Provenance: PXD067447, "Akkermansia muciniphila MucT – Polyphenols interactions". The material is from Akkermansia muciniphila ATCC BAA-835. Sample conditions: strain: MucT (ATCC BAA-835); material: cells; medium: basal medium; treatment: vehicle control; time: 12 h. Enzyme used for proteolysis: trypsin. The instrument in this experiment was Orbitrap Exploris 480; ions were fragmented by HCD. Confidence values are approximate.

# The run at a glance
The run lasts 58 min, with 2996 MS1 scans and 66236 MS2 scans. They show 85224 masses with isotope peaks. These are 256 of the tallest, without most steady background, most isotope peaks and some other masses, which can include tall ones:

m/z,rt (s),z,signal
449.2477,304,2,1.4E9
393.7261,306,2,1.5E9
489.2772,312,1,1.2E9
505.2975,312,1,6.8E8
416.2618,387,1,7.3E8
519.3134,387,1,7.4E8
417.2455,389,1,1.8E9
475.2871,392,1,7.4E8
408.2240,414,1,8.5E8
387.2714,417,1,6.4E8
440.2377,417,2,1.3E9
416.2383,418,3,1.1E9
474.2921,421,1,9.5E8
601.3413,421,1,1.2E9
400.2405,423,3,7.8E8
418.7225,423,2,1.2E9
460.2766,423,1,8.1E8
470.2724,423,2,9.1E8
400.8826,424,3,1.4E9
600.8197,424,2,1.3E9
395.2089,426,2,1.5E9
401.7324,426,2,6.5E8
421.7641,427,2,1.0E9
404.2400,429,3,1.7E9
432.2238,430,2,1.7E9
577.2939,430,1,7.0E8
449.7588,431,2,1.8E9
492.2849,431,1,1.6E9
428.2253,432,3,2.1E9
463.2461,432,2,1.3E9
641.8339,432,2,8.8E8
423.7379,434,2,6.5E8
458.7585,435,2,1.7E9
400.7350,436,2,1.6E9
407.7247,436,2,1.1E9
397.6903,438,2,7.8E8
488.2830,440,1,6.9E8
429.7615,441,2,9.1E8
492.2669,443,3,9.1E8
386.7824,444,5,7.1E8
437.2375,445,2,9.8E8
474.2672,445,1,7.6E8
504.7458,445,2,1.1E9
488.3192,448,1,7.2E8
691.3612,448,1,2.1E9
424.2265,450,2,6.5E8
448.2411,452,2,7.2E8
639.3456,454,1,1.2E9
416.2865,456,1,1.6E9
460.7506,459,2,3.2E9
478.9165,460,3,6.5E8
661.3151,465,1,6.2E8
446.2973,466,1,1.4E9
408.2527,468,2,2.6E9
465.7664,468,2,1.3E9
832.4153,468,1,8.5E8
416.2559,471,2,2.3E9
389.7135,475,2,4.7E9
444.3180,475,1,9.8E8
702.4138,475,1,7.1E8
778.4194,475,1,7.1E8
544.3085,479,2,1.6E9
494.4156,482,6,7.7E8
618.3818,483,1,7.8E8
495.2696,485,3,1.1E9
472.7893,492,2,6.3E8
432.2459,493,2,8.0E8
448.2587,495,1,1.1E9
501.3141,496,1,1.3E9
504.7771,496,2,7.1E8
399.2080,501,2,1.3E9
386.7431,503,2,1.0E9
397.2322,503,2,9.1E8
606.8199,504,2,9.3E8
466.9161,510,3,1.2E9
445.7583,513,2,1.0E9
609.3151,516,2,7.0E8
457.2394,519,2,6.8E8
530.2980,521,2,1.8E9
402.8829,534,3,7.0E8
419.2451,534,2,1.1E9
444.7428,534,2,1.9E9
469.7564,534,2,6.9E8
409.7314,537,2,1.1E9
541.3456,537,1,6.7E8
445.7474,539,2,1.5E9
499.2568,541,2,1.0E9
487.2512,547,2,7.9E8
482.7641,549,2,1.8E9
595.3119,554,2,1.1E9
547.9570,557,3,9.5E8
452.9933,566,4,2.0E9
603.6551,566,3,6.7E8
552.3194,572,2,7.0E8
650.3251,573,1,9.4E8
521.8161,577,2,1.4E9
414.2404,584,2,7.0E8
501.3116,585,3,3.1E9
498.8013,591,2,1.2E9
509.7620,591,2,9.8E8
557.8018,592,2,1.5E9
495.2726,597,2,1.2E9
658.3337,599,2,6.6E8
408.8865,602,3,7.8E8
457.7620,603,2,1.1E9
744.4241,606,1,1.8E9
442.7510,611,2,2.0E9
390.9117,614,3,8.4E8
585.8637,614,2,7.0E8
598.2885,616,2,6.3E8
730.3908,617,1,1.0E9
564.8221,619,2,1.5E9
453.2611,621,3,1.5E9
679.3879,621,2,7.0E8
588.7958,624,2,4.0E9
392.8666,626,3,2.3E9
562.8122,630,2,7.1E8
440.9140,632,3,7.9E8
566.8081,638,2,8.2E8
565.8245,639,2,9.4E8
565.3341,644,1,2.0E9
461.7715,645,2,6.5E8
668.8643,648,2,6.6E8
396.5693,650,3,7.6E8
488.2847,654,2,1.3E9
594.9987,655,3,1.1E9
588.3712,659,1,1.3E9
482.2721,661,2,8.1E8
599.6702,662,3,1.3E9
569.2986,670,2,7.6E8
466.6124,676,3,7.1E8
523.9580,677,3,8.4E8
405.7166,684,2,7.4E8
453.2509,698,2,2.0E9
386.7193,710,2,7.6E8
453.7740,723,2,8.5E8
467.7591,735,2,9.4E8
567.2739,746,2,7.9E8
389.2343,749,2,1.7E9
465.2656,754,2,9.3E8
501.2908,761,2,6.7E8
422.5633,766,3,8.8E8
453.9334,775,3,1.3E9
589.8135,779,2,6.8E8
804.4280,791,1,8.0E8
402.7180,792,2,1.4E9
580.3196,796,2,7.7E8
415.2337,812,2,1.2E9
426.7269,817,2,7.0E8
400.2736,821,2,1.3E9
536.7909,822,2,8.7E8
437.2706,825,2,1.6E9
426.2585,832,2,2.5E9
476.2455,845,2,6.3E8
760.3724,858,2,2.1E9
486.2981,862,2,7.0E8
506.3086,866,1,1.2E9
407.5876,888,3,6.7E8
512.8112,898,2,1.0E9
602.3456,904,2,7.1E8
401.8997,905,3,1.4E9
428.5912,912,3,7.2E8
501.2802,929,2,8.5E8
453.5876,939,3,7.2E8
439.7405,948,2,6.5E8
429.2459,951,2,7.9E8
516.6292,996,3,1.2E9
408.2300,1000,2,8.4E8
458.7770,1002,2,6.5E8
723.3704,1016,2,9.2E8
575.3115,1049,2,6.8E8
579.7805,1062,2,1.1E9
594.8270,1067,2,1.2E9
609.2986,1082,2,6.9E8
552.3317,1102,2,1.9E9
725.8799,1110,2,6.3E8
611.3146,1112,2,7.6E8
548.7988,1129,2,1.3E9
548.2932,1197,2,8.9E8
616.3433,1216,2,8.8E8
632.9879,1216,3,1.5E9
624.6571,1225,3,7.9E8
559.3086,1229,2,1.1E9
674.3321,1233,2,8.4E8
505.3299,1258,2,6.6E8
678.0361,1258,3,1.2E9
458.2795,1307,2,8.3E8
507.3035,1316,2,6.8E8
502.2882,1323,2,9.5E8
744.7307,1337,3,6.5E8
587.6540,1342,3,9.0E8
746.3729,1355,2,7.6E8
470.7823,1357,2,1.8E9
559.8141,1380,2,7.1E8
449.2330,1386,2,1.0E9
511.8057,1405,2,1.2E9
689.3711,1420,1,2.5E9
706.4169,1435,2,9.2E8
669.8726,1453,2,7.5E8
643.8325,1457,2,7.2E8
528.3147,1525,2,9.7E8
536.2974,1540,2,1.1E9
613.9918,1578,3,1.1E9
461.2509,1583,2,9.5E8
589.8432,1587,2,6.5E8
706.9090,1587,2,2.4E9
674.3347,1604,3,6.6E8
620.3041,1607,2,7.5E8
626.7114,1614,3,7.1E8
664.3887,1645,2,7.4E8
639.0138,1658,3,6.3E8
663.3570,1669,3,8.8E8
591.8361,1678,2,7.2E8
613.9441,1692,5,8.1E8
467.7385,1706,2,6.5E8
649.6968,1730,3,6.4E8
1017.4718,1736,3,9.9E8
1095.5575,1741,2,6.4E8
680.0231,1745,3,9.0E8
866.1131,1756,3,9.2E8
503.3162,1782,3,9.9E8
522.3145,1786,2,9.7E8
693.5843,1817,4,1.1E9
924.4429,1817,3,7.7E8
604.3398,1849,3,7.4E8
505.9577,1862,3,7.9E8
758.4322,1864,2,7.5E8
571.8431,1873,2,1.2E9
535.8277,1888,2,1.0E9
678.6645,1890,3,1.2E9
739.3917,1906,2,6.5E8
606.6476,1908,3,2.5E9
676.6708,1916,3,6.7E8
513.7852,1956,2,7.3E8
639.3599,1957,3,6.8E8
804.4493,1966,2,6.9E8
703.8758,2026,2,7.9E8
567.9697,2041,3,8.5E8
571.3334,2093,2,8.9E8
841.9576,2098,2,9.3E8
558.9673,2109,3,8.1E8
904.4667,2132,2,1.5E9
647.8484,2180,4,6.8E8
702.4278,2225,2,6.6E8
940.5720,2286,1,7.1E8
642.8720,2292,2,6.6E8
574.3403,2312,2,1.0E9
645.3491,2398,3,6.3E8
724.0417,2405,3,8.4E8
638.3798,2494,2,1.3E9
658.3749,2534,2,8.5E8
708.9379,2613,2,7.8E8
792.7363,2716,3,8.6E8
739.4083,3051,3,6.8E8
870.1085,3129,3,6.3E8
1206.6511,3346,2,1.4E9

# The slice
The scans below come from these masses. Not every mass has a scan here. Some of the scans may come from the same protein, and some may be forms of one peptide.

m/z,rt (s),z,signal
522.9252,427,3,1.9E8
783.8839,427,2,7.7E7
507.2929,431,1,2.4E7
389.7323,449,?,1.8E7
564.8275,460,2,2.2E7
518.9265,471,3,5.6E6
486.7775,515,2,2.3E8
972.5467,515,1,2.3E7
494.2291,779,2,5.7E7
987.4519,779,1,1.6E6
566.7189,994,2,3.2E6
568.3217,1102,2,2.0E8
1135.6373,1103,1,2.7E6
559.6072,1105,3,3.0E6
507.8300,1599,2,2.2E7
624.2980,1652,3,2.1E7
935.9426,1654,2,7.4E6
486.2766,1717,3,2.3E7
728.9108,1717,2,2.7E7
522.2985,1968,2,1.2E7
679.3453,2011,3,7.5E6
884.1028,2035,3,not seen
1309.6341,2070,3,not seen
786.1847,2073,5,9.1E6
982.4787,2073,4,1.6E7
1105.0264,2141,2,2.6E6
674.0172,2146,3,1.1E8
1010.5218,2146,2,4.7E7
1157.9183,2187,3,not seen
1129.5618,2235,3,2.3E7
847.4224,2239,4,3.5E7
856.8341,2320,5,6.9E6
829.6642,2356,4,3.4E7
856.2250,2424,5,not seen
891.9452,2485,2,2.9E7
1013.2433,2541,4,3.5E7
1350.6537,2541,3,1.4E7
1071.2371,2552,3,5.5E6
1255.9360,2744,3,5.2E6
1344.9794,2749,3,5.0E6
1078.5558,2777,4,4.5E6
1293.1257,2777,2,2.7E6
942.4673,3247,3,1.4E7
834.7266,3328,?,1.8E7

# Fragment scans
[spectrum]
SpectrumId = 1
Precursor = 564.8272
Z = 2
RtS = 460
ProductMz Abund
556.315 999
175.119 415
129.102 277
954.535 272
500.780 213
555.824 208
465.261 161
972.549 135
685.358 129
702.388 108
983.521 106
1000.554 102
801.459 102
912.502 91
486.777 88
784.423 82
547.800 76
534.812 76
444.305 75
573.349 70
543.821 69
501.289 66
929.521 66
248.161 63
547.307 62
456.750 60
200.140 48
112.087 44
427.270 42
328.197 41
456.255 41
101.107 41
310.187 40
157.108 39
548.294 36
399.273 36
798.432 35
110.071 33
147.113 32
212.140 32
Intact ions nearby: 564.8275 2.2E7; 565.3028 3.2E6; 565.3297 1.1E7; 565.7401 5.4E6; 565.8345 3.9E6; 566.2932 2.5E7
Candidate sequences:
1. KAQVEEIRR, probability 99%
Peak assignments:
- 101.107: a1
- 112.087: imm. R-NH3
- 157.108: y1-H2O
- 175.119: y1
- 200.140: b2
- 310.187: b3-H2O
- 328.197: b3
- 399.273: a4
- 427.270: b4
- 444.305: y3
- 456.255: y7-H2O^2
- 456.750: y7-NH3^2
- 465.261: y7^2
- 500.780: y8^2
- 555.824: precursor-H2O^2
- 556.315: b5
- 573.349: y4
- 685.358: b6
- 702.388: y5
- 784.423: y6-NH3
- 798.432: b7
- 801.459: y6
- 912.502: y7-NH3
- 929.521: y7
- 954.535: b8
- 983.521: y8-NH3
- 1000.554: y8

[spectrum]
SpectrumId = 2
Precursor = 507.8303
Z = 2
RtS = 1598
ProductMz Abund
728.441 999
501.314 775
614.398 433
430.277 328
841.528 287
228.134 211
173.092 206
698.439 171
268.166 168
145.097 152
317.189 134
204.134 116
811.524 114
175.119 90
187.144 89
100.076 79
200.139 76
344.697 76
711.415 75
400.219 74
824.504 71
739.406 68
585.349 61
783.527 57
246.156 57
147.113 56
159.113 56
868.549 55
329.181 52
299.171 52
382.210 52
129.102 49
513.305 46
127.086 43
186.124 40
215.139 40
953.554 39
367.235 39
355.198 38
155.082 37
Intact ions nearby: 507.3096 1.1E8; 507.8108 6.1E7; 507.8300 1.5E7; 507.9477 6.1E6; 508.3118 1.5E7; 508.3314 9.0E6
Candidate sequences:
1. IRAMLLLGK, probability 99%
Peak assignments:
- 129.102: y1-H2O
- 147.113: y1
- 186.124: y2-H2O
- 204.134: y2
- 585.349: b5
- 698.439: b6
- 728.441: y7-NH3
- 783.527: a7
- 811.524: b7
- 868.549: b8
Probably mixed in: ATINLALAAR, 2+, precursor 507.31. Ions: b2 173.092, y1 175.119, y2 246.156, b4 400.219, y4 430.277, y5 501.314, b5 513.305, y6 614.398, y8 841.528

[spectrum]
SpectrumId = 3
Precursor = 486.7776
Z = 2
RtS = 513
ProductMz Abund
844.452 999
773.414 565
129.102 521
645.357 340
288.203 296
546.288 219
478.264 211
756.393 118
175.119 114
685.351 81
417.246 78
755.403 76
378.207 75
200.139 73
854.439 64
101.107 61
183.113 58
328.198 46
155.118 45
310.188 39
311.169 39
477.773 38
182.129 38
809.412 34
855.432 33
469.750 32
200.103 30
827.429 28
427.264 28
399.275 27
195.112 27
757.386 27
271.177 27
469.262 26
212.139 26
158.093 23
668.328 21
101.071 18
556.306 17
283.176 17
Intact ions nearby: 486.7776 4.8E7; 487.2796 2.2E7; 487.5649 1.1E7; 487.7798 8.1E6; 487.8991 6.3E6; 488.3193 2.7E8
Against scan 1, this peptide measures about 156.10 Da lighter. Shared peaks include that scan's b2, b3, b4, b5, b6 and y1. Moved by the same mass: scan 1's y3 to 288.203 (y2 here), y4 to 417.246 (y3 here), y5 to 546.288 (y4 here), y6 to 645.357 (y5 here), y7 to 773.414 (y6 here).
Candidate sequences:
1. KAQVEEIR, probability 99%
Peak assignments:
- 101.071: imm. Q
- 101.107: a1
- 158.093: y1-NH3
- 175.119: y1
- 182.129: b2-H2O
- 183.113: b2-NH3
- 200.103: internal AQ
- 200.139: b2
- 271.177: y2-NH3
- 288.203: y2
- 310.188: b3-H2O
- 311.169: b3-NH3
- 328.198: b3
- 378.207: y6-H2O^2
- 417.246: y3
- 427.264: b4
- 477.773: precursor-H2O^2
- 478.264: precursor-NH3^2
- 546.288: y4
- 556.306: b5
- 645.357: y5
- 668.328: b6-NH3
- 685.351: b6
- 755.403: y6-H2O
- 756.393: y6-NH3
- 773.414: y6
- 827.429: y7-NH3
- 844.452: y7

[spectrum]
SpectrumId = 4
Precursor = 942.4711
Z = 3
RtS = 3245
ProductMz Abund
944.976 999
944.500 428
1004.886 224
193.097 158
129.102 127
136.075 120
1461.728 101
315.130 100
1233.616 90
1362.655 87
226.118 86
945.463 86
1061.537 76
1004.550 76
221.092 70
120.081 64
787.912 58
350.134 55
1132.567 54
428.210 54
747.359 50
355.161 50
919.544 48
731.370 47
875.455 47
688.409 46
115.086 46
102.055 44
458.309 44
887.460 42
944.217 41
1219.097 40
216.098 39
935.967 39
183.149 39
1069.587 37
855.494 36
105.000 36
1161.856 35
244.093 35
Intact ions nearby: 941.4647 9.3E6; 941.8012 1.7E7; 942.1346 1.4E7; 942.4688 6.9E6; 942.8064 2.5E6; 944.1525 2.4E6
Candidate sequences: not identified

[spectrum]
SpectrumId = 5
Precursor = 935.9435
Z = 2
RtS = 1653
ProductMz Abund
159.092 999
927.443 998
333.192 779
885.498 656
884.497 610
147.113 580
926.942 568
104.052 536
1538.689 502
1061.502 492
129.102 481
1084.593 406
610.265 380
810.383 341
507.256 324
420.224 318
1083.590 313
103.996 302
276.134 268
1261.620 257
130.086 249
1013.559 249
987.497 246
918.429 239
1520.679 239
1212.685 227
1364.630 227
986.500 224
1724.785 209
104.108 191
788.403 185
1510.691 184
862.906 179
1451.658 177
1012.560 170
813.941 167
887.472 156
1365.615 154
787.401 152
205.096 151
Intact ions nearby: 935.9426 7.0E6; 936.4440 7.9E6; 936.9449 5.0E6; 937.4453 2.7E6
Candidate sequences:
1. FGAASGGIREDSICSSWK, probability 90%
Peak assignments:
- 129.102: y1-H2O
- 130.086: y1-NH3
- 147.113: y1
- 159.092: imm. W
- 205.096: b2
- 276.134: b3
- 333.192: y2
- 420.224: y3
- 507.256: y4
- 610.265: y5
- 810.383: y7
- 926.942: precursor-H2O^2
- 927.443: precursor-H2O^2 13C
- 1061.502: b11
- 1261.620: b13
- 1364.630: b14
- 1451.658: b15
- 1510.691: a16
- 1520.679: b16-H2O
- 1538.689: b16
- 1724.785: b17

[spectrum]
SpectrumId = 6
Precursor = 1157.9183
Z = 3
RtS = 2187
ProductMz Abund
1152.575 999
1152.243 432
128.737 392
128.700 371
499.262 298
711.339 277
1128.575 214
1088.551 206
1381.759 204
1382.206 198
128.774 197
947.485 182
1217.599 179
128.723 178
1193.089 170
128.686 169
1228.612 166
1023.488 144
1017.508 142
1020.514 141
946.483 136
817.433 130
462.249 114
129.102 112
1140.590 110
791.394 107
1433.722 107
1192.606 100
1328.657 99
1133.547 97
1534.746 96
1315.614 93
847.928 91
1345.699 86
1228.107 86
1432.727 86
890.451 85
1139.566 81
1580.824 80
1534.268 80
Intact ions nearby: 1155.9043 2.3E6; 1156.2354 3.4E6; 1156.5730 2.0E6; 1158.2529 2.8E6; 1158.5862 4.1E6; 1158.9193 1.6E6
Candidate sequences:
1. RAAAEPDNKELQEQLAQFSKEAAEQQVALCR, probability 90%
Peak assignments:
- 462.249: y4
- 499.262: b5
- 711.339: b7
- 817.433: y7
- 946.483: y8
- 1017.508: y9
- 1020.514: b18^2
- 1088.551: y10
- 1152.243: precursor-NH3^3
- 1152.575: precursor-NH3^3 13C
- 1192.606: b21^2
- 1217.599: y11
- 1228.107: b22^2
- 1228.612: b22^2 13C
- 1328.657: y12-NH3
- 1345.699: y12
- 1432.727: y13
- 1433.722: y13 13C

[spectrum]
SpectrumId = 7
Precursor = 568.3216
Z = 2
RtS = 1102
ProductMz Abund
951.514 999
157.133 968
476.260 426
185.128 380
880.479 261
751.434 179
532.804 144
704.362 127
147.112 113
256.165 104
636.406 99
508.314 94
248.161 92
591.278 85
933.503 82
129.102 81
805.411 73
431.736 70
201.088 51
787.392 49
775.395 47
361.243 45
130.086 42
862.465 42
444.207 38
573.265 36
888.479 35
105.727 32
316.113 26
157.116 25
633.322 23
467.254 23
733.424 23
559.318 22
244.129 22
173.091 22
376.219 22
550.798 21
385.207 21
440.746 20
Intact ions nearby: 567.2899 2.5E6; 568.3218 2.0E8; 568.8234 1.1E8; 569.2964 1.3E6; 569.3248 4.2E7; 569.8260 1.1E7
Candidate sequences:
1. AIAEDKFLTK, probability 99%
Peak assignments:
- 129.102: y1-H2O
- 130.086: y1-NH3
- 147.112: y1
- 157.133: a2
- 173.091: internal AE-CO
- 185.128: b2
- 201.088: internal AE
- 244.129: internal DK
- 248.161: y2
- 256.165: b3
- 316.113: internal AED
- 361.243: y3
- 376.219: y6^2
- 385.207: b4
- 431.736: y7-H2O^2
- 440.746: y7^2
- 444.207: internal AEDK
- 467.254: y8-H2O^2
- 476.260: y8^2
- 508.314: y4
- 532.804: y9^2
- 559.318: precursor-H2O^2
- 636.406: y5
- 733.424: y6-H2O
- 751.434: y6
- 775.395: b7
- 862.465: y7-H2O
- 880.479: y7
- 888.479: b8
- 933.503: y8-H2O
- 951.514: y8

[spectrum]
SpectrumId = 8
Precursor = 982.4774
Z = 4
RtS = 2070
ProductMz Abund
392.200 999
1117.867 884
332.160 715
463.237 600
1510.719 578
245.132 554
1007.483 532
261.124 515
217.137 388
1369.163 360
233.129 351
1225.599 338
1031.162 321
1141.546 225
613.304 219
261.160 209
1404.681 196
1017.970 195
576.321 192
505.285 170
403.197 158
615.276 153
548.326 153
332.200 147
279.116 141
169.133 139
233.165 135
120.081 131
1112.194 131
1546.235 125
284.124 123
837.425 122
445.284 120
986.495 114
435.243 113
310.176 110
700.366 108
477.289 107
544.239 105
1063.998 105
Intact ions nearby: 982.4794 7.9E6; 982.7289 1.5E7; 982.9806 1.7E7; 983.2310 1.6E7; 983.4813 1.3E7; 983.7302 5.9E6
Candidate sequences:
1. IMFLAPYAPDAPDFSKKPYTGNGGYPQYHYNIYK, probability 90%
Peak assignments:
- 120.081: imm. F
- 217.137: a2
- 233.129: internal PY-CO
- 233.165: internal FL-CO
- 245.132: b2
- 261.124: internal PY
- 261.160: internal FL
- 279.116: internal MF
- 284.124: internal APD
- 310.176: y2
- 332.160: internal APY
- 332.200: internal FLA
- 392.200: b3
- 403.197: internal APYA
- 463.237: internal MFLA
- 477.289: a4
- 505.285: b4
- 544.239: internal PYAPD
- 548.326: a5
- 576.321: b5
- 613.304: y9^2
- 615.276: internal PYAPDA
- 700.366: y5
- 837.425: y6
- 986.495: b18-H2O^2
- 1007.483: y26^3
- 1017.970: y17^2
- 1031.162: y27^3
- 1117.867: y29^3
- 1141.546: y30^3
- 1225.599: y9
- 1369.163: y23^2
- 1404.681: y24^2
- 1510.719: y26^2
- 1546.235: y27^2

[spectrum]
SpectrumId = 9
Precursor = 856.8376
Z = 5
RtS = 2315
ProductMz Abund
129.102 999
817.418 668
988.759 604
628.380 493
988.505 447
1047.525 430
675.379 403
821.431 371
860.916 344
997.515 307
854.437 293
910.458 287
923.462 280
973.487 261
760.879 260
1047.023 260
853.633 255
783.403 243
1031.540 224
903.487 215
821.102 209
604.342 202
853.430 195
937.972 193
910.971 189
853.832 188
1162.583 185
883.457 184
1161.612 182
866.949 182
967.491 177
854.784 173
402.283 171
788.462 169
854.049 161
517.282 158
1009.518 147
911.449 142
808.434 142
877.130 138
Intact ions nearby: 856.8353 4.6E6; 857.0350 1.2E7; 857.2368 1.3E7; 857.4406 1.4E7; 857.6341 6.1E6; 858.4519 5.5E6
Candidate sequences:
1. SDKPGSIITEDLKLHDHLGYQLVSVQDMEQDIASDVRK, probability 60%
Peak assignments:
- 129.102: y1-H2O
- 402.283: y3
- 604.342: y5
- 675.379: y6
- 783.403: b21^3
- 788.462: y7
- 821.102: b22^3
- 821.431: b22^3 13C
- 853.430: precursor-NH3^5
- 853.633: precursor-NH3^5 13C
- 853.832: precursor-NH3^5 13C2
- 860.916: y15^2
- 866.949: b16-NH3^2
- 903.487: y8
- 910.458: y16^2
- 1031.540: y9

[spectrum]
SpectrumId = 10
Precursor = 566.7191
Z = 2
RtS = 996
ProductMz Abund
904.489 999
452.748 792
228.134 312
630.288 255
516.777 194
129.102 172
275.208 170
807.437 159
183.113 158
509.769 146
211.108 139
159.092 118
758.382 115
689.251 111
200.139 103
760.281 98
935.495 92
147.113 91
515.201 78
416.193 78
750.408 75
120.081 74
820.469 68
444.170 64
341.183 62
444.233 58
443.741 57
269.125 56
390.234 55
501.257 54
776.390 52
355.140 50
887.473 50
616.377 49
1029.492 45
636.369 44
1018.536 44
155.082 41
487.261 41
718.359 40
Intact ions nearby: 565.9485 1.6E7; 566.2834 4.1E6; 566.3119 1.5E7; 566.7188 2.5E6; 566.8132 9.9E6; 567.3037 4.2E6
Candidate sequences:
1. NEEAFSDFAC, probability 25%
Peak assignments:
- 120.081: imm. F
- 444.170: b4
- 689.251: y6
Probably mixed in: INPGNFVDKK, 2+, precursor 566.31. Ions: y1 147.113, b2 228.134, y2 275.208, y3 390.234, y5 636.369, y7 807.437, y8 904.489, y9 1018.536

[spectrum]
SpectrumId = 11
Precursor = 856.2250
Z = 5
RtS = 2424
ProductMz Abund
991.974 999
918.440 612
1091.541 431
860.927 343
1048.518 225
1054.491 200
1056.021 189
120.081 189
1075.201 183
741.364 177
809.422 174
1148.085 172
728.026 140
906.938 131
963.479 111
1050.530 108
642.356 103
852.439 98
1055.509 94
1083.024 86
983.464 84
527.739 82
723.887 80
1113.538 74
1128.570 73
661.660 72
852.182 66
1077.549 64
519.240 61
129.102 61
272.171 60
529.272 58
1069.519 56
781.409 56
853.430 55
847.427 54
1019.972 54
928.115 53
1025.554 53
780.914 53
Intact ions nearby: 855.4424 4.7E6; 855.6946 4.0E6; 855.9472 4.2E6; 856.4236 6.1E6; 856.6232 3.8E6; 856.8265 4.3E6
Candidate sequences:
1. QRVENNPTDPQTRFELGQALFDCGNYTEAIPELQRAR, probability 90%
Peak assignments:
- 120.081: imm. F
- 519.240: b9-NH3^2
- 642.356: y11^2
- 661.660: b17^3
- 723.887: y12^2
- 728.026: b19^3
- 741.364: b6
- 780.914: y13^2
- 781.409: y13^2 13C
- 809.422: y14^2
- 860.927: y15^2
- 906.938: b15^2
- 918.440: y16^2
- 963.479: b16^2
- 983.464: b17-NH3^2
- 991.974: b17^2
- 1048.518: y18^2
- 1054.491: b9
- 1056.021: b18^2
- 1075.201: y28^3
- 1083.024: b19-NH3^2
- 1091.541: b19^2
- 1113.538: y29^3
- 1148.085: b20^2

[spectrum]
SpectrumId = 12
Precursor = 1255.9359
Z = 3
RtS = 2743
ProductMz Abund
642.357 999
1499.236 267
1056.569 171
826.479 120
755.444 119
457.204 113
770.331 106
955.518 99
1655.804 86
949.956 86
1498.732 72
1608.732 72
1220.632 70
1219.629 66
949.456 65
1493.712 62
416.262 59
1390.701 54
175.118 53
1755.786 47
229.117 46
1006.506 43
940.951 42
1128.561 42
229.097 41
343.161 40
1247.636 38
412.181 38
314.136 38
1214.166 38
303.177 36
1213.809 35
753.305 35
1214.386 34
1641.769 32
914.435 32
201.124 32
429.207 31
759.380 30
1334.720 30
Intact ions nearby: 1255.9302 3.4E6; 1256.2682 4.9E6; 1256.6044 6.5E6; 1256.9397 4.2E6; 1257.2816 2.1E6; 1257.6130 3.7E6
Candidate sequences:
1. VENNPTDPQTRFELGQALFDCGNYTEAIPELQR, probability 99%
Peak assignments:
- 175.118: y1
- 201.124: a2
- 229.117: b2
- 303.177: y2
- 314.136: internal PTD
- 343.161: b3
- 416.262: y3
- 429.207: a4
- 457.204: b4
- 642.357: y5
- 753.305: b7-NH3
- 755.444: y6
- 759.380: internal PQTRFE
- 770.331: b7
- 826.479: y7
- 940.951: b17-NH3^2
- 949.456: b17^2
- 949.956: b17^2 13C
- 955.518: y8
- 1056.569: y9
- 1219.629: y10
- 1220.632: y10 13C
- 1390.701: y12
- 1493.712: y13
- 1498.732: y26^2
- 1608.732: y14
- 1641.769: b14
- 1755.786: y15

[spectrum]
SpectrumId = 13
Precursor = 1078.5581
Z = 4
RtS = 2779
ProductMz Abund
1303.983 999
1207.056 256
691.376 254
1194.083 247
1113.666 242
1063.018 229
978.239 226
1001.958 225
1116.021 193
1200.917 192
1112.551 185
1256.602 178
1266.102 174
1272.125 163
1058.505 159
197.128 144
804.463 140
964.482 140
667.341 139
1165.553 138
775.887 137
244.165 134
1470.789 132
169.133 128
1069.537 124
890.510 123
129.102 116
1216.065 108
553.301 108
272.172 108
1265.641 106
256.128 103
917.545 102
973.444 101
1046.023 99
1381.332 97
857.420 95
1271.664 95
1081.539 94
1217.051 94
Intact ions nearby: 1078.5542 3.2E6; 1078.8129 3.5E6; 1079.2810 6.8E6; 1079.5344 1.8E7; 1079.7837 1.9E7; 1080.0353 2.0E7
Candidate sequences:
1. RLMEEGHEVLVEQYCEGIDVTVPVLGGENPVILGYVQPK with an M+2 precursor, probability 90%
Peak assignments:
- 129.102: y1-H2O
- 244.165: y2
- 553.301: internal PVLGGE
- 691.376: y6
- 775.887: b13^2
- 804.463: y7
- 857.420: b14^2
- 890.510: y17^2
- 917.545: y8
- 973.444: b16^2
- 1001.958: b17^2
- 1058.505: b18^2
- 1113.666: y10
- 1116.021: b19^2
- 1165.553: b20^2
- 1207.056: b21-H2O^2
- 1216.065: b21^2
- 1256.602: b22-H2O^2
- 1470.789: y14

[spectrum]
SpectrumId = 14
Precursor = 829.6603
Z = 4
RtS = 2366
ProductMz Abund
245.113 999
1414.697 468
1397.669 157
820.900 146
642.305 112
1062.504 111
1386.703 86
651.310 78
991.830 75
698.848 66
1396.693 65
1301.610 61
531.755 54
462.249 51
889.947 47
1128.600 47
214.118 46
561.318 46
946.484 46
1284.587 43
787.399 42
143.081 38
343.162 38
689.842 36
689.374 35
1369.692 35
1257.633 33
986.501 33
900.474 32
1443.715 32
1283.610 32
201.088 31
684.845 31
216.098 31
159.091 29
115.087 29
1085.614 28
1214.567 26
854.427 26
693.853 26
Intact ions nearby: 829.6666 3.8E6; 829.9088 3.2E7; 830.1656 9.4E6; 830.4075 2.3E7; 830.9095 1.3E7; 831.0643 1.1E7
Candidate sequences:
1. AAAEPDNKELQEQLAQFSKEAAEQQVALCR, probability 90%
Peak assignments:
- 115.087: a2
- 143.081: b2
- 214.118: b3
- 343.162: b4
- 462.249: y4
- 561.318: y5
- 689.374: y6
- 854.427: y15^2
- 889.947: y16^2
- 946.484: y8
- 991.830: y26^3

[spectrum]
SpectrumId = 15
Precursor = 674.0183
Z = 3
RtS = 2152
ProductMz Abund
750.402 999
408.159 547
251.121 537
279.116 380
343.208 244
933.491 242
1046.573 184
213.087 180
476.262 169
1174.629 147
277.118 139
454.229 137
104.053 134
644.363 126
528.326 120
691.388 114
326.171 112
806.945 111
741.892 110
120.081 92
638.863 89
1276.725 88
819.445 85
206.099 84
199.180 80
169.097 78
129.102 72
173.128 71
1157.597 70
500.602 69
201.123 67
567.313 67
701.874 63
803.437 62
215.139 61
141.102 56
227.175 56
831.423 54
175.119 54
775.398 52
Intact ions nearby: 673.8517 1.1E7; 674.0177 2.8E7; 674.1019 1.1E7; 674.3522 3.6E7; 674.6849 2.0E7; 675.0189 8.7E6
Candidate sequences:
1. MFEIPDIQLNQYGKPAR, probability 99%
Peak assignments:
- 104.053: imm. M
- 120.081: imm. F
- 141.102: internal PA-CO
- 169.097: internal PA
- 175.119: y1
- 213.087: internal PD
- 251.121: a2
- 277.118: internal FE
- 279.116: b2
- 326.171: internal IPD
- 343.208: y3
- 408.159: b3
- 454.229: internal PDIQ
- 528.326: y5
- 567.313: internal PDIQL
- 644.363: y11^2
- 691.388: y6
- 701.874: y12^2
- 741.892: y13-NH3^2
- 750.402: y13^2
- 806.945: y14^2
- 819.445: y7
- 933.491: y8
- 1046.573: y9
- 1157.597: y10-NH3
- 1174.629: y10

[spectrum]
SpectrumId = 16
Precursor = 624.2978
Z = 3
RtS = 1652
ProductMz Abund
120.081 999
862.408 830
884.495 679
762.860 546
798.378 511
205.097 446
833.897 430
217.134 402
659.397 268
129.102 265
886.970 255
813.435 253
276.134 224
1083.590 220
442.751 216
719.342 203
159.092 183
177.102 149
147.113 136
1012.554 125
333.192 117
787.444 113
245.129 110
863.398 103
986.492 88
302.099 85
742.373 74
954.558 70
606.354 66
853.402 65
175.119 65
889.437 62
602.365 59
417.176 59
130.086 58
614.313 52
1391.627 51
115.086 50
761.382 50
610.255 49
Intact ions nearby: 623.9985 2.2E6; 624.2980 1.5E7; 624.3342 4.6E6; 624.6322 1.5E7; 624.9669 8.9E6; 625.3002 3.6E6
Same neutral mass as scan 5, at another charge and at about the same time. The peaks in common include that scan's b2, b3, y1 and y2.
Candidate sequences:
1. FGAASGGIREDSICSSWK, probability 90%
Peak assignments:
- 120.081: imm. F
- 129.102: y1-H2O
- 130.086: y1-NH3
- 147.113: y1
- 159.092: imm. W
- 177.102: a2
- 205.097: b2
- 245.129: y4-H2O^2
- 276.134: b3
- 333.192: y2
- 719.342: y13^2
- 762.860: y14^2
- 798.378: y15^2
- 833.897: y16^2
- 853.402: y17-H2O^2
- 862.408: y17^2

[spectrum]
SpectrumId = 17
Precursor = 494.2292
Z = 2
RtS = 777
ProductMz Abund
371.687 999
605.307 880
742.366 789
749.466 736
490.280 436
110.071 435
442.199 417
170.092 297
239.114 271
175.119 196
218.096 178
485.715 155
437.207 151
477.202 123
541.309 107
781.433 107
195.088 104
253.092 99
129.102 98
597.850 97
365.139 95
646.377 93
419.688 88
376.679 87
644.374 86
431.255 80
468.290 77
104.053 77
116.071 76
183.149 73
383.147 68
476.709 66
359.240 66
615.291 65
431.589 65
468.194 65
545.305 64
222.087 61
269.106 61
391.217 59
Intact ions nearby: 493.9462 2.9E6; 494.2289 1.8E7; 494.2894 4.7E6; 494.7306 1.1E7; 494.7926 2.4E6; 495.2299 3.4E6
Candidate sequences:
1. NMHDMALR, probability 99%
Peak assignments:
- 104.053: imm. M
- 110.071: imm. H
- 175.119: y1
- 218.096: a2
- 253.092: internal HD
- 269.106: internal MH
- 359.240: y3
- 365.139: b3-H2O
- 371.687: y6^2
- 383.147: b3
- 437.207: y7^2
- 485.715: precursor-NH3^2
- 490.280: y4
- 605.307: y5
- 742.366: y6

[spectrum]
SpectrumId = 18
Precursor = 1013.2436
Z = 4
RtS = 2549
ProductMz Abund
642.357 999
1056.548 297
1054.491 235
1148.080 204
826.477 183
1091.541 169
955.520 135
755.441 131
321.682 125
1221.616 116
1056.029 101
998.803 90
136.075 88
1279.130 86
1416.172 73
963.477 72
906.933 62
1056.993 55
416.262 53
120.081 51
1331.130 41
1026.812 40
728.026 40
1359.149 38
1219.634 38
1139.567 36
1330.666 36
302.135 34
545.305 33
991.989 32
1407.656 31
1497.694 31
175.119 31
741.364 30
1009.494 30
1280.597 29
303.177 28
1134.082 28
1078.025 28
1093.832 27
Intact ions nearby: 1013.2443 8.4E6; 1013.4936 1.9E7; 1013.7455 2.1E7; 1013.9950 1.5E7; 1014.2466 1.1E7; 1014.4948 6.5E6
Against scan 11, the neutral mass is about 227.14 Da lighter. The peaks in common include scan 11's b6, b9, b15^2, b16^2, b17^2, b19^2, b19^3 and b20^2.
Candidate sequences:
1. QRVENNPTDPQTRFELGQALFDCGNYTEAIPELQR, probability 98%
Peak assignments:
- 120.081: imm. F
- 136.075: imm. Y
- 175.119: y1
- 302.135: internal TEA
- 303.177: y2
- 321.682: y5^2
- 416.262: y3
- 545.305: y4
- 642.357: y5
- 728.026: b19^3
- 741.364: b6
- 755.441: y6
- 826.477: y7
- 906.933: b15^2
- 955.520: y8
- 963.477: b16^2
- 991.989: b17^2
- 998.803: b26^3
- 1054.491: b9
- 1091.541: b19^2
- 1139.567: b20-NH3^2
- 1148.080: b20^2
- 1219.634: y10
- 1221.616: b21^2
- 1279.130: b22^2
- 1359.149: b24^2
- 1407.656: b25-NH3^2
- 1416.172: b25^2
- 1497.694: b26^2

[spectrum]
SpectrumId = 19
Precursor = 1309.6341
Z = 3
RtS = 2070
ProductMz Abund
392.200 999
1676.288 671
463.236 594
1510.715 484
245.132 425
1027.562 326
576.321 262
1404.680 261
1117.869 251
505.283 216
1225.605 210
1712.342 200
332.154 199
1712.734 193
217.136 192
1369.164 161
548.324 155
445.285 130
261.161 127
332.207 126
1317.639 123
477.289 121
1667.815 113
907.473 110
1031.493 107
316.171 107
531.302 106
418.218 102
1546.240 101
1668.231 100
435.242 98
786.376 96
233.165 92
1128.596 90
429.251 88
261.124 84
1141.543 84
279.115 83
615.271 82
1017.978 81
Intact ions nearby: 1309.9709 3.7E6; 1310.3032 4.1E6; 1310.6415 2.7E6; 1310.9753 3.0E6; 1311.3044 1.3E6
The same neutral mass as scan 8, at another charge and at about the same time. The peaks in common include that scan's b4, b5, y9, y17^2, y23^2, y24^2, y26^2 and y27^2.
Candidate sequences:
1. IMFLAPYAPDAPDFSKKPYTGNGGYPQYHYNIYK, probability 90%
Peak assignments:
- 217.136: a2
- 233.165: internal FL-CO
- 245.132: b2
- 261.124: internal PY
- 261.161: internal FL
- 279.115: internal MF
- 392.200: b3
- 429.251: internal FLAP
- 463.236: internal MFLA
- 477.289: a4
- 505.283: b4
- 548.324: a5
- 576.321: b5
- 907.473: b8
- 1017.978: y17^2
- 1225.605: y9
- 1369.164: y23^2
- 1404.680: y24^2
- 1510.715: y26^2
- 1546.240: y27^2
- 1676.288: y29^2

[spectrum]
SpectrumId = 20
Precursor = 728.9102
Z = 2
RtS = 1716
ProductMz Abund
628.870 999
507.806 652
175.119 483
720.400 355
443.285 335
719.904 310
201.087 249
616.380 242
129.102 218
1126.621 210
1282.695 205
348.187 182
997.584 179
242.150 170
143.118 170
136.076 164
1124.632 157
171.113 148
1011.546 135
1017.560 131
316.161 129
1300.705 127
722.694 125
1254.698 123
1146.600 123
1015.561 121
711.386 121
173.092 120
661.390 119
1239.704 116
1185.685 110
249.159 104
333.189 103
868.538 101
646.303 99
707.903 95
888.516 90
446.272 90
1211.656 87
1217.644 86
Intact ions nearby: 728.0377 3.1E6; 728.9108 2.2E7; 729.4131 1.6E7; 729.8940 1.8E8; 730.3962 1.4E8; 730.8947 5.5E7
Candidate sequences:
1. AELEERLGLLSAR, probability 99%
Peak assignments:
- 143.118: internal LG-CO
- 171.113: internal LG
- 173.092: a2
- 175.119: y1
- 201.087: b2
- 316.161: y3-NH3
- 333.189: y3
- 443.285: y8^2
- 446.272: y4
- 507.806: y9^2
- 616.380: y6
- 628.870: y11^2
- 719.904: precursor-H2O^2
- 720.400: precursor-NH3^2
- 868.538: y8-NH3
- 997.584: y9-NH3
- 1011.546: b9
- 1124.632: b10
- 1126.621: y10-NH3
- 1211.656: b11
- 1239.704: y11-NH3
- 1254.698: a12
- 1282.695: b12

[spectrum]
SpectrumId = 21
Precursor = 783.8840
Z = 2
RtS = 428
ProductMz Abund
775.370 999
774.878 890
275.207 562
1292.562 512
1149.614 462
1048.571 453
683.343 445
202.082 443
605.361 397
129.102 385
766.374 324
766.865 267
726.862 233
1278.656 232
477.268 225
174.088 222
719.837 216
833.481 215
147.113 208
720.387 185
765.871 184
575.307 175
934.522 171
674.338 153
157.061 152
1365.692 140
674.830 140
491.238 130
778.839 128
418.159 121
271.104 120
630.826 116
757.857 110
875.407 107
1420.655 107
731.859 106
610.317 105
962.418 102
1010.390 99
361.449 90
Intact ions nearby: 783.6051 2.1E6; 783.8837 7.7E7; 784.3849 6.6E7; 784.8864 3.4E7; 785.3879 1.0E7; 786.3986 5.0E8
Candidate sequences:
1. NSSETNTLDKSDKK, probability 99%
Peak assignments:
- 129.102: y1-H2O
- 147.113: y1
- 174.088: a2
- 202.082: b2
- 271.104: b3-H2O
- 275.207: y2
- 418.159: b4
- 477.268: y4
- 575.307: y10^2
- 605.361: y5
- 630.826: y11-H2O^2
- 674.338: y12-H2O^2
- 674.830: y12-NH3^2
- 683.343: y12^2
- 720.387: y6
- 726.862: y13^2
- 774.878: precursor-H2O^2
- 775.370: precursor-NH3^2
- 833.481: y7
- 934.522: y8
- 962.418: b9
- 1048.571: y9
- 1149.614: y10
- 1278.656: y11
- 1292.562: b12
- 1365.692: y12
- 1420.655: b13

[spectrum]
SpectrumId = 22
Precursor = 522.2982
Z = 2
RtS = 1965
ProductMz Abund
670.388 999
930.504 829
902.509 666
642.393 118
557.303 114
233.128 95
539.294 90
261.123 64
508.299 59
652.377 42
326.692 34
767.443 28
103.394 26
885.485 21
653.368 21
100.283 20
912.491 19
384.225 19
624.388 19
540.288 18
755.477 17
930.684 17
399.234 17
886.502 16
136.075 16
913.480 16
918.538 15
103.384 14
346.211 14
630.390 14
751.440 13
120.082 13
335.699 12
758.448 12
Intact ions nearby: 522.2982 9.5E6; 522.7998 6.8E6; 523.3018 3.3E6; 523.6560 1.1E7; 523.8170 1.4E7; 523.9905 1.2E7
Candidate sequences: no reliable match

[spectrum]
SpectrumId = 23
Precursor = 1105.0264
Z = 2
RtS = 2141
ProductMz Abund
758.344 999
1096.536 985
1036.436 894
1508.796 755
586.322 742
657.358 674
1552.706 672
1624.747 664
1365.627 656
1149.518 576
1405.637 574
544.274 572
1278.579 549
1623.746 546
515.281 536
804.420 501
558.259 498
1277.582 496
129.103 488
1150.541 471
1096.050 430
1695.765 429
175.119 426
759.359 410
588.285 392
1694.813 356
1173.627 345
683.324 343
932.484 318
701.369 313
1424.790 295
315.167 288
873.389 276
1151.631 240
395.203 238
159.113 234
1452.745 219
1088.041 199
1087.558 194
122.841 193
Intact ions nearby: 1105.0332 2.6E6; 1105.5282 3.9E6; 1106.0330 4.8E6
Candidate sequences:
1. KGESLAAFQQIYDAEYGYR, probability 90%
Peak assignments:
- 175.119: y1
- 315.167: b3
- 395.203: y3
- 515.281: b5
- 586.322: b6
- 657.358: b7
- 758.344: y6
- 804.420: b8
- 932.484: b9
- 1036.436: y8
- 1149.518: y9
- 1173.627: b11
- 1277.582: y10
- 1278.579: y10 13C
- 1405.637: y11
- 1552.706: y12
- 1623.746: y13
- 1624.747: y13 13C
Probably mixed in: ITNMQIPGVITEASPIPGADGK, 2+, precursor 1105.08. Ions: y6 544.274, b5 588.285, b6 701.369, y16 1508.796

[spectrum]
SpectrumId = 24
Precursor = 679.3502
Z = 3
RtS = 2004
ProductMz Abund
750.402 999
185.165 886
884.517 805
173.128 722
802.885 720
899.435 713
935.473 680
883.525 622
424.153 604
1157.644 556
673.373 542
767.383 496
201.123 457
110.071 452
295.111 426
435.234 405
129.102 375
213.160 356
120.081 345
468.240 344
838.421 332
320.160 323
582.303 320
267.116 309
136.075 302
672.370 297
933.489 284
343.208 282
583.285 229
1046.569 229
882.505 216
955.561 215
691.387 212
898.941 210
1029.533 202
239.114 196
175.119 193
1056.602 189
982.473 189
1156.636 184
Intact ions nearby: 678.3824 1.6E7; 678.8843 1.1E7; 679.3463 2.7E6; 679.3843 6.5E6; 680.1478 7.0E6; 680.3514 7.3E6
Relative to scan 15, this peptide measures about 16.00 Da heavier. Shared peaks include scan 15's y1, y3, y6, y8, y9 and y13^2. Shifted by that mass: that scan's b2 to 295.111, b3 to 424.153.
Candidate sequences:
1. M[Oxidation]FEIPDIQLNQYGKPAR, probability 99%
Peak assignments:
- 120.081: imm. F
- 136.075: imm. Y
- 175.119: y1
- 267.116: a2
- 295.111: b2
- 343.208: y3
- 424.153: b3
- 691.387: y6
- 750.402: y13^2
- 933.489: y8
- 1046.569: y9
Probably mixed in: LVEGITLHPIYNKWDEHSPVMPAGQFPYR, 5+, precursor 679.75. Ions: b2 213.160, y3 435.234, y4 582.303, y6 767.383, y7 838.421, y8 935.473

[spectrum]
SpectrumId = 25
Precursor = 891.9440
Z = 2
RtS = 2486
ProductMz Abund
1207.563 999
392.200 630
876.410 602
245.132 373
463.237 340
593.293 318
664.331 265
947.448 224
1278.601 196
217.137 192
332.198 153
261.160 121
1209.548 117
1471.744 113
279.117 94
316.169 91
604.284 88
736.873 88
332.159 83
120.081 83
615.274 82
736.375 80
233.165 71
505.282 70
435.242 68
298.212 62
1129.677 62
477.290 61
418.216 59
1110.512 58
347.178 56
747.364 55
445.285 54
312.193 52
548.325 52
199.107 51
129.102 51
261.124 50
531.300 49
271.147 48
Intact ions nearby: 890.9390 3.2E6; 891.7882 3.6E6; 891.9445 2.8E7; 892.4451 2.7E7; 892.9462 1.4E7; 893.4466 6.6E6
Compared with scan 19, the neutral mass is about 2144.01 Da lighter. Recurring here: scan 19's b2, b3 and b4. Moved by the same mass, divided by the ion's charge: that scan's y29^2 to 604.284 (y11^2 here).
Candidate sequences:
1. IMFLAPYAPDAPDFSK, probability 99%
Peak assignments:
- 120.081: imm. F
- 129.102: y1-H2O
- 217.137: a2
- 233.165: internal FL-CO
- 245.132: b2
- 261.124: internal PY
- 261.160: internal FL
- 279.117: internal MF
- 332.159: internal APY
- 332.198: internal FLA
- 392.200: b3
- 463.237: internal MFLA
- 477.290: a4
- 505.282: b4
- 593.293: y5
- 604.284: y11^2
- 615.274: internal PYAPDA
- 664.331: y6
- 876.410: y8
- 947.448: y9
- 1110.512: y10
- 1207.563: y11
- 1278.601: y12

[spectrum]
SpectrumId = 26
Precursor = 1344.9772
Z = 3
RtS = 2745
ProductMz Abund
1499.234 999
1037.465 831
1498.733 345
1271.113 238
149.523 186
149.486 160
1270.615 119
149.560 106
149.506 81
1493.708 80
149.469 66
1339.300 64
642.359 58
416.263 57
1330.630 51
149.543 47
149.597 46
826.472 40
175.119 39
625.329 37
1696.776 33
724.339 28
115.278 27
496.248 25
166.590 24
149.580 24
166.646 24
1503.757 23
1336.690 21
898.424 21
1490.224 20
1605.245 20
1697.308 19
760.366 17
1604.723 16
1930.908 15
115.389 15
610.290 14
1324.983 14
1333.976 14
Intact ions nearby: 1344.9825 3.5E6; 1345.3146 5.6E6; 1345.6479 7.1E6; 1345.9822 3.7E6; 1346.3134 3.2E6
Relative to scan 18, the neutral mass is about 17.04 Da lighter. Recurring here: that scan's y1, y3, y5 and y7. Moved by the same mass, divided by the ion's charge: scan 18's b6 to 724.339, b9 to 1037.465, b15^2 to 898.424, b22^2 to 1270.615.
Candidate sequences:
1. [Gln->pyro-Glu]-QRVENNPTDPQTRFELGQALFDCGNYTEAIPELQR, probability 90%
Peak assignments:
- 175.119: y1
- 416.263: y3
- 496.248: b4
- 610.290: b5
- 625.329: y5-NH3
- 642.359: y5
- 724.339: b6
- 760.366: b13^2
- 826.472: y7
- 898.424: b15^2
- 1037.465: b9
- 1270.615: b22^2
- 1271.113: b22^2 13C
- 1339.300: precursor-NH3^3
- 1490.224: y26-NH3^2
- 1493.708: y13
- 1498.733: y26^2
- 1499.234: y26^2 13C

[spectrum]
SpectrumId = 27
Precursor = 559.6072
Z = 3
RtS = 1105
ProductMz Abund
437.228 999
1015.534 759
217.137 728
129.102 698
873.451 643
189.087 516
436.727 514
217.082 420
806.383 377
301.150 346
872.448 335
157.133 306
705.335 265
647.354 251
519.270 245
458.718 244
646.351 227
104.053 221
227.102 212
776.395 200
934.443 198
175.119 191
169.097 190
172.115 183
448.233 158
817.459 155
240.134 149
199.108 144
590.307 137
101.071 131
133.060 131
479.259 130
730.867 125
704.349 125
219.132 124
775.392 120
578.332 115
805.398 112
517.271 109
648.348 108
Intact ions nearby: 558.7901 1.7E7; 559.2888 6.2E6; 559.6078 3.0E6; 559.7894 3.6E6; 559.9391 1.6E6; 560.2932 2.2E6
Candidate sequences: no confident match

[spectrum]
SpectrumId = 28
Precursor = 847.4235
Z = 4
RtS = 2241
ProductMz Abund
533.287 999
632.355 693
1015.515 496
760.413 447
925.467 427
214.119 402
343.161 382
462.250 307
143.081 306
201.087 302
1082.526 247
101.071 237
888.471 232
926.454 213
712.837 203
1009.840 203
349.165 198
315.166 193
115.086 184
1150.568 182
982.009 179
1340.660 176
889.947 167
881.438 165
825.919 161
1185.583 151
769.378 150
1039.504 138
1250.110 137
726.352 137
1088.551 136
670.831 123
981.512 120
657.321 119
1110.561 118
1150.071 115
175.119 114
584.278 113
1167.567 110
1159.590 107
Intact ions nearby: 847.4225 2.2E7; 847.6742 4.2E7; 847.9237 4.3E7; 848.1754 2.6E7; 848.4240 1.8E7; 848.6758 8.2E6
Against scan 14, the neutral mass is about 71.05 Da heavier. Shared peaks include scan 14's b2, b3 and b4. Shifted by that mass, divided by the ion's charge: that scan's y5 to 632.355, y6 to 760.413, y15^2 to 889.947, y16^2 to 925.467, y26^3 to 1015.515.
Candidate sequences:
1. AAAEPDNKELQEQLAQFSKEAAEQQVALC[Propionamide]R, probability 90%
Peak assignments:
- 101.071: imm. Q
- 115.086: a2
- 143.081: b2
- 175.119: y1
- 201.087: internal AE
- 214.119: b3
- 315.166: a4
- 343.161: b4
- 349.165: y2
- 462.250: y3
- 533.287: y4
- 632.355: y5
- 712.837: b13^2
- 760.413: y6
- 769.378: b14^2
- 825.919: y14^2
- 881.438: y15-NH3^2
- 888.471: y7
- 889.947: y15^2
- 925.467: y16^2
- 982.009: y17^2
- 1015.515: y26^3
- 1039.504: b10
- 1088.551: y9
- 1110.561: y19^2
- 1150.071: b21^2
- 1150.568: b21^2 13C
- 1159.590: y10
- 1167.567: b11
- 1185.583: b22^2
- 1250.110: b23^2

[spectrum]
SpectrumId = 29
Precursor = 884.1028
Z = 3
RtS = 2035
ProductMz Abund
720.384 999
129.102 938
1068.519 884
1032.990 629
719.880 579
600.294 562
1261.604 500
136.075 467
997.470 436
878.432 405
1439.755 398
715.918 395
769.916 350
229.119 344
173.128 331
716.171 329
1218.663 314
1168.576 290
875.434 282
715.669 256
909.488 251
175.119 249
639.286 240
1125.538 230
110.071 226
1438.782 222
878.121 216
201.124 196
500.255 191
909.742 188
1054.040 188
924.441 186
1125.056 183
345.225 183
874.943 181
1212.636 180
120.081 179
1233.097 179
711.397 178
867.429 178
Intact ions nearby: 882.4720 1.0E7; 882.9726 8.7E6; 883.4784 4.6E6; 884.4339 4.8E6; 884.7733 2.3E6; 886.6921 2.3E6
Candidate sequences:
1. KGESLAAFQQIYDAEYGYRDVAR, probability 99%
Peak assignments:
- 120.081: imm. F
- 136.075: imm. Y
- 175.119: y1
- 345.225: y3
- 500.255: y8^2
- 600.294: y10^2
- 878.432: precursor-NH3^3
- 997.470: y16^2
- 1032.990: y17^2
- 1068.519: y18^2
- 1125.056: y19^2
- 1168.576: y20^2
- 1233.097: y21^2
- 1261.604: y22^2

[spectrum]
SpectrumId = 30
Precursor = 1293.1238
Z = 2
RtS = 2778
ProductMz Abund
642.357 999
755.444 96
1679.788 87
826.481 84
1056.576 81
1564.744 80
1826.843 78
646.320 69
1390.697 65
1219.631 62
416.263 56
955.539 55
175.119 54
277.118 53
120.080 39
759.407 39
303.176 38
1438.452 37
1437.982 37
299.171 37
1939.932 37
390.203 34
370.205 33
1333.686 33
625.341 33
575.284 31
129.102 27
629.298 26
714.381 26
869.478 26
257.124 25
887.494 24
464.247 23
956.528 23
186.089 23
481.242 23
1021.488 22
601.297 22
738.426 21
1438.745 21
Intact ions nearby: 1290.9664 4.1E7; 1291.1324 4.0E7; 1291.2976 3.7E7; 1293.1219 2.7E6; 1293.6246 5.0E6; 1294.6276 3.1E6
Against scan 12, this peptide measures about 1180.55 Da lighter. The peaks in common include scan 12's y3, y5, y6, y7, y8, y9, y10 and y12.
Candidate sequences:
1. FELGQALFDC[Propionamide]GNYTEAIPELQR, probability 90%
Peak assignments:
- 120.080: imm. F
- 175.119: y1
- 186.089: internal GQ
- 257.124: internal GQA
- 277.118: b2
- 299.171: internal LGQ
- 303.176: y2
- 390.203: b3
- 416.263: y3
- 575.284: b5
- 625.341: y5-NH3
- 629.298: b6-NH3
- 642.357: y5
- 646.320: b6
- 738.426: y6-NH3
- 755.444: y6
- 759.407: b7
- 826.481: y7
- 955.539: y8
- 1021.488: b9
- 1056.576: y9
- 1219.631: y10
- 1333.686: y11
- 1390.697: y12
- 1564.744: y13
- 1679.788: y14
- 1826.843: y15
- 1939.932: y16

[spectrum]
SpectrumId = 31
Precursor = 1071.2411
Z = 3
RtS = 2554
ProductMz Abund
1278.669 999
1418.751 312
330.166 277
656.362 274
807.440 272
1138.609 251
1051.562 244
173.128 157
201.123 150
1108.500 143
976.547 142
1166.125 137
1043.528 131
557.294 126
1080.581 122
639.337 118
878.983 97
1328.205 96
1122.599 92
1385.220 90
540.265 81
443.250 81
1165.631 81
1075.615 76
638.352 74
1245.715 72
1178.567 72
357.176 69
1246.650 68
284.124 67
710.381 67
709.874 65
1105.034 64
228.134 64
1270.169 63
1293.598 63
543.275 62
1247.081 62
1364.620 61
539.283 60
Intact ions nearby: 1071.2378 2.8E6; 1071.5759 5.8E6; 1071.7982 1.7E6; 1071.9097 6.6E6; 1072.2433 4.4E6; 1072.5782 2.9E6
Candidate sequences:
1. SLELNVPEGIGLSGEKGIPAQAPFPGPYFVK, probability 90%
Peak assignments:
- 173.128: a2
- 201.123: b2
- 228.134: internal LN
- 284.124: internal PEG
- 330.166: b3
- 357.176: internal ELN
- 443.250: b4
- 539.283: b5-H2O
- 540.265: b5-NH3
- 557.294: b5
- 638.352: b6-H2O
- 639.337: b6-NH3
- 656.362: b6
- 709.874: y13^2
- 710.381: y6
- 807.440: y7
- 1051.562: y9
- 1080.581: y21^2
- 1122.599: y10
- 1165.631: y23^2
- 1166.125: y23^2 13C
- 1270.169: y25-NH3^2
- 1278.669: y25^2
- 1328.205: y26^2
- 1418.751: y13

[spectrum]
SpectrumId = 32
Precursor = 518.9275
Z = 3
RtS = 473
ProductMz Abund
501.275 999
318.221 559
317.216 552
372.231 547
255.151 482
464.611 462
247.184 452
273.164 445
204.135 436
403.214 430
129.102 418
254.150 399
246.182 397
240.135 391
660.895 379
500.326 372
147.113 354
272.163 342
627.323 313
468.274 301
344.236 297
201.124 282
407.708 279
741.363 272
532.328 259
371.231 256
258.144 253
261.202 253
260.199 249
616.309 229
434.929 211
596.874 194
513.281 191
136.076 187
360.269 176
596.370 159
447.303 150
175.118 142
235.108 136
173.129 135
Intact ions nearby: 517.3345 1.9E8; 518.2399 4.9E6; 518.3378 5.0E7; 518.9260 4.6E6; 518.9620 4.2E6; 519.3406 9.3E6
Candidate sequences:
1. QRVENNPTDPQTR, probability 90%
Peak assignments:
- 175.118: y1
- 407.708: y7^2
- 501.275: y4
- 513.281: b4
- 616.309: y5
- 627.323: b5
- 741.363: b6

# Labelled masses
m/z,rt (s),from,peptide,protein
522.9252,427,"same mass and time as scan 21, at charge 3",NSSETNTLDKSDKK,Tetratricopeptide repeat protein (B2UKZ2)
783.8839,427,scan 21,NSSETNTLDKSDKK,Tetratricopeptide repeat protein (B2UKZ2)
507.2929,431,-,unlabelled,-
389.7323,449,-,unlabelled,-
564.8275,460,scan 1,KAQVEEIRR,Tetratricopeptide repeat protein (B2UKZ2)
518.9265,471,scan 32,QRVENNPTDPQTR,Tetratricopeptide repeat protein (B2UKZ2)
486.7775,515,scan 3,KAQVEEIR,Tetratricopeptide repeat protein (B2UKZ2)
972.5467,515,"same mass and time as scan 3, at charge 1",KAQVEEIR,Tetratricopeptide repeat protein (B2UKZ2)
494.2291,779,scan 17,NMHDMALR,Tetratricopeptide repeat protein (B2UKZ2)
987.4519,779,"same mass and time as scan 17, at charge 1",NMHDMALR,Tetratricopeptide repeat protein (B2UKZ2)
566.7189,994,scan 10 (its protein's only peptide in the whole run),NEEAFSDFAC (only a guess),"Uncharacterized protein (B2UMQ8), if the peptide is right (rests on one peptide)"
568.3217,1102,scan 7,AIAEDKFLTK,ATP-grasp domain-containing protein (B2UQ32)
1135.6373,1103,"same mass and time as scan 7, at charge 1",AIAEDKFLTK,ATP-grasp domain-containing protein (B2UQ32)
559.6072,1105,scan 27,unlabelled,-
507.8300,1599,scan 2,IRAMLLLGK,Tetratricopeptide repeat protein (B2UKZ2)
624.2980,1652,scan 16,FGAASGGIREDSICSSWK,ATP-grasp domain-containing protein (B2UQ32)
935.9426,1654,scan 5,FGAASGGIREDSICSSWK,ATP-grasp domain-containing protein (B2UQ32)
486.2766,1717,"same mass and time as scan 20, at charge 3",AELEERLGLLSAR,Tetratricopeptide repeat protein (B2UKZ2)
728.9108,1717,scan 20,AELEERLGLLSAR,Tetratricopeptide repeat protein (B2UKZ2)
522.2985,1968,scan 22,unlabelled,-
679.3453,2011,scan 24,M[Oxidation]FEIPDIQLNQYGKPAR,ATP-grasp domain-containing protein (B2UQ32)
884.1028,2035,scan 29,KGESLAAFQQIYDAEYGYRDVAR,Tetratricopeptide repeat protein (B2UKZ2)
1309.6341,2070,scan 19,IMFLAPYAPDAPDFSKKPYTGNGGYPQYHYNIYK,ATP-grasp domain-containing protein (B2UQ32)
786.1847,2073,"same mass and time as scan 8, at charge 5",IMFLAPYAPDAPDFSKKPYTGNGGYPQYHYNIYK,ATP-grasp domain-containing protein (B2UQ32)
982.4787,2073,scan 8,IMFLAPYAPDAPDFSKKPYTGNGGYPQYHYNIYK,ATP-grasp domain-containing protein (B2UQ32)
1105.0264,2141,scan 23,KGESLAAFQQIYDAEYGYR,Tetratricopeptide repeat protein (B2UKZ2)
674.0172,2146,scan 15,MFEIPDIQLNQYGKPAR,ATP-grasp domain-containing protein (B2UQ32)
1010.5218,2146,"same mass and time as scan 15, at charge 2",MFEIPDIQLNQYGKPAR,ATP-grasp domain-containing protein (B2UQ32)
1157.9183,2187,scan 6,RAAAEPDNKELQEQLAQFSKEAAEQQVALCR,Tetratricopeptide repeat protein (B2UKZ2)
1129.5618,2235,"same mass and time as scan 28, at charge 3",AAAEPDNKELQEQLAQFSKEAAEQQVALC[Propionamide]R,Tetratricopeptide repeat protein (B2UKZ2)
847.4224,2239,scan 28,AAAEPDNKELQEQLAQFSKEAAEQQVALC[Propionamide]R,Tetratricopeptide repeat protein (B2UKZ2)
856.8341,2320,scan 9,SDKPGSIITEDLKLHDHLGYQLVSVQDMEQDIASDVRK (uncertain),"ATP-grasp domain-containing protein (B2UQ32), if the peptide is right"
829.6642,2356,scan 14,AAAEPDNKELQEQLAQFSKEAAEQQVALCR,Tetratricopeptide repeat protein (B2UKZ2)
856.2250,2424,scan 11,QRVENNPTDPQTRFELGQALFDCGNYTEAIPELQRAR,Tetratricopeptide repeat protein (B2UKZ2)
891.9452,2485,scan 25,IMFLAPYAPDAPDFSK,ATP-grasp domain-containing protein (B2UQ32)
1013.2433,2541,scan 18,QRVENNPTDPQTRFELGQALFDCGNYTEAIPELQR,Tetratricopeptide repeat protein (B2UKZ2)
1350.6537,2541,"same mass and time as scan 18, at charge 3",QRVENNPTDPQTRFELGQALFDCGNYTEAIPELQR,Tetratricopeptide repeat protein (B2UKZ2)
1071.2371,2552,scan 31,SLELNVPEGIGLSGEKGIPAQAPFPGPYFVK,ATP-grasp domain-containing protein (B2UQ32)
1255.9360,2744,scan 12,VENNPTDPQTRFELGQALFDCGNYTEAIPELQR,Tetratricopeptide repeat protein (B2UKZ2)
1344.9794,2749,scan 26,[Gln->pyro-Glu]-QRVENNPTDPQTRFELGQALFDCGNYTEAIPELQR,Tetratricopeptide repeat protein (B2UKZ2)
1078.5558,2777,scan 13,RLMEEGHEVLVEQYCEGIDVTVPVLGGENPVILGYVQPK with an M+2 precursor,ATP-grasp domain-containing protein (B2UQ32)
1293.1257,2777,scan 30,FELGQALFDC[Propionamide]GNYTEAIPELQR,Tetratricopeptide repeat protein (B2UKZ2)
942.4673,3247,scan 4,unlabelled,-
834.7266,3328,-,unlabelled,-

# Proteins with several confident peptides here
- Scans 1, 2, 3, 6, 11, 12, 14, 17, 18, 20, 21, 23, 26, 28, 29, 30 and 32: 15 peptides of Tetratricopeptide repeat protein (Amuc_1443, B2UKZ2). These scans cover residues 206-219, 224-236, 293-369, 376-384, 390-397 and 430-452 of its 460 residues.
- Scans 5, 7, 8, 13, 15, 16, 19, 24, 25 and 31: 7 peptides of ATP-grasp domain-containing protein (Amuc_0730, B2UQ32). These scans cover residues 1-51, 115-124, 129-159, 162-179 and 187-225 of its 341 residues. Scan 9 may belong here too.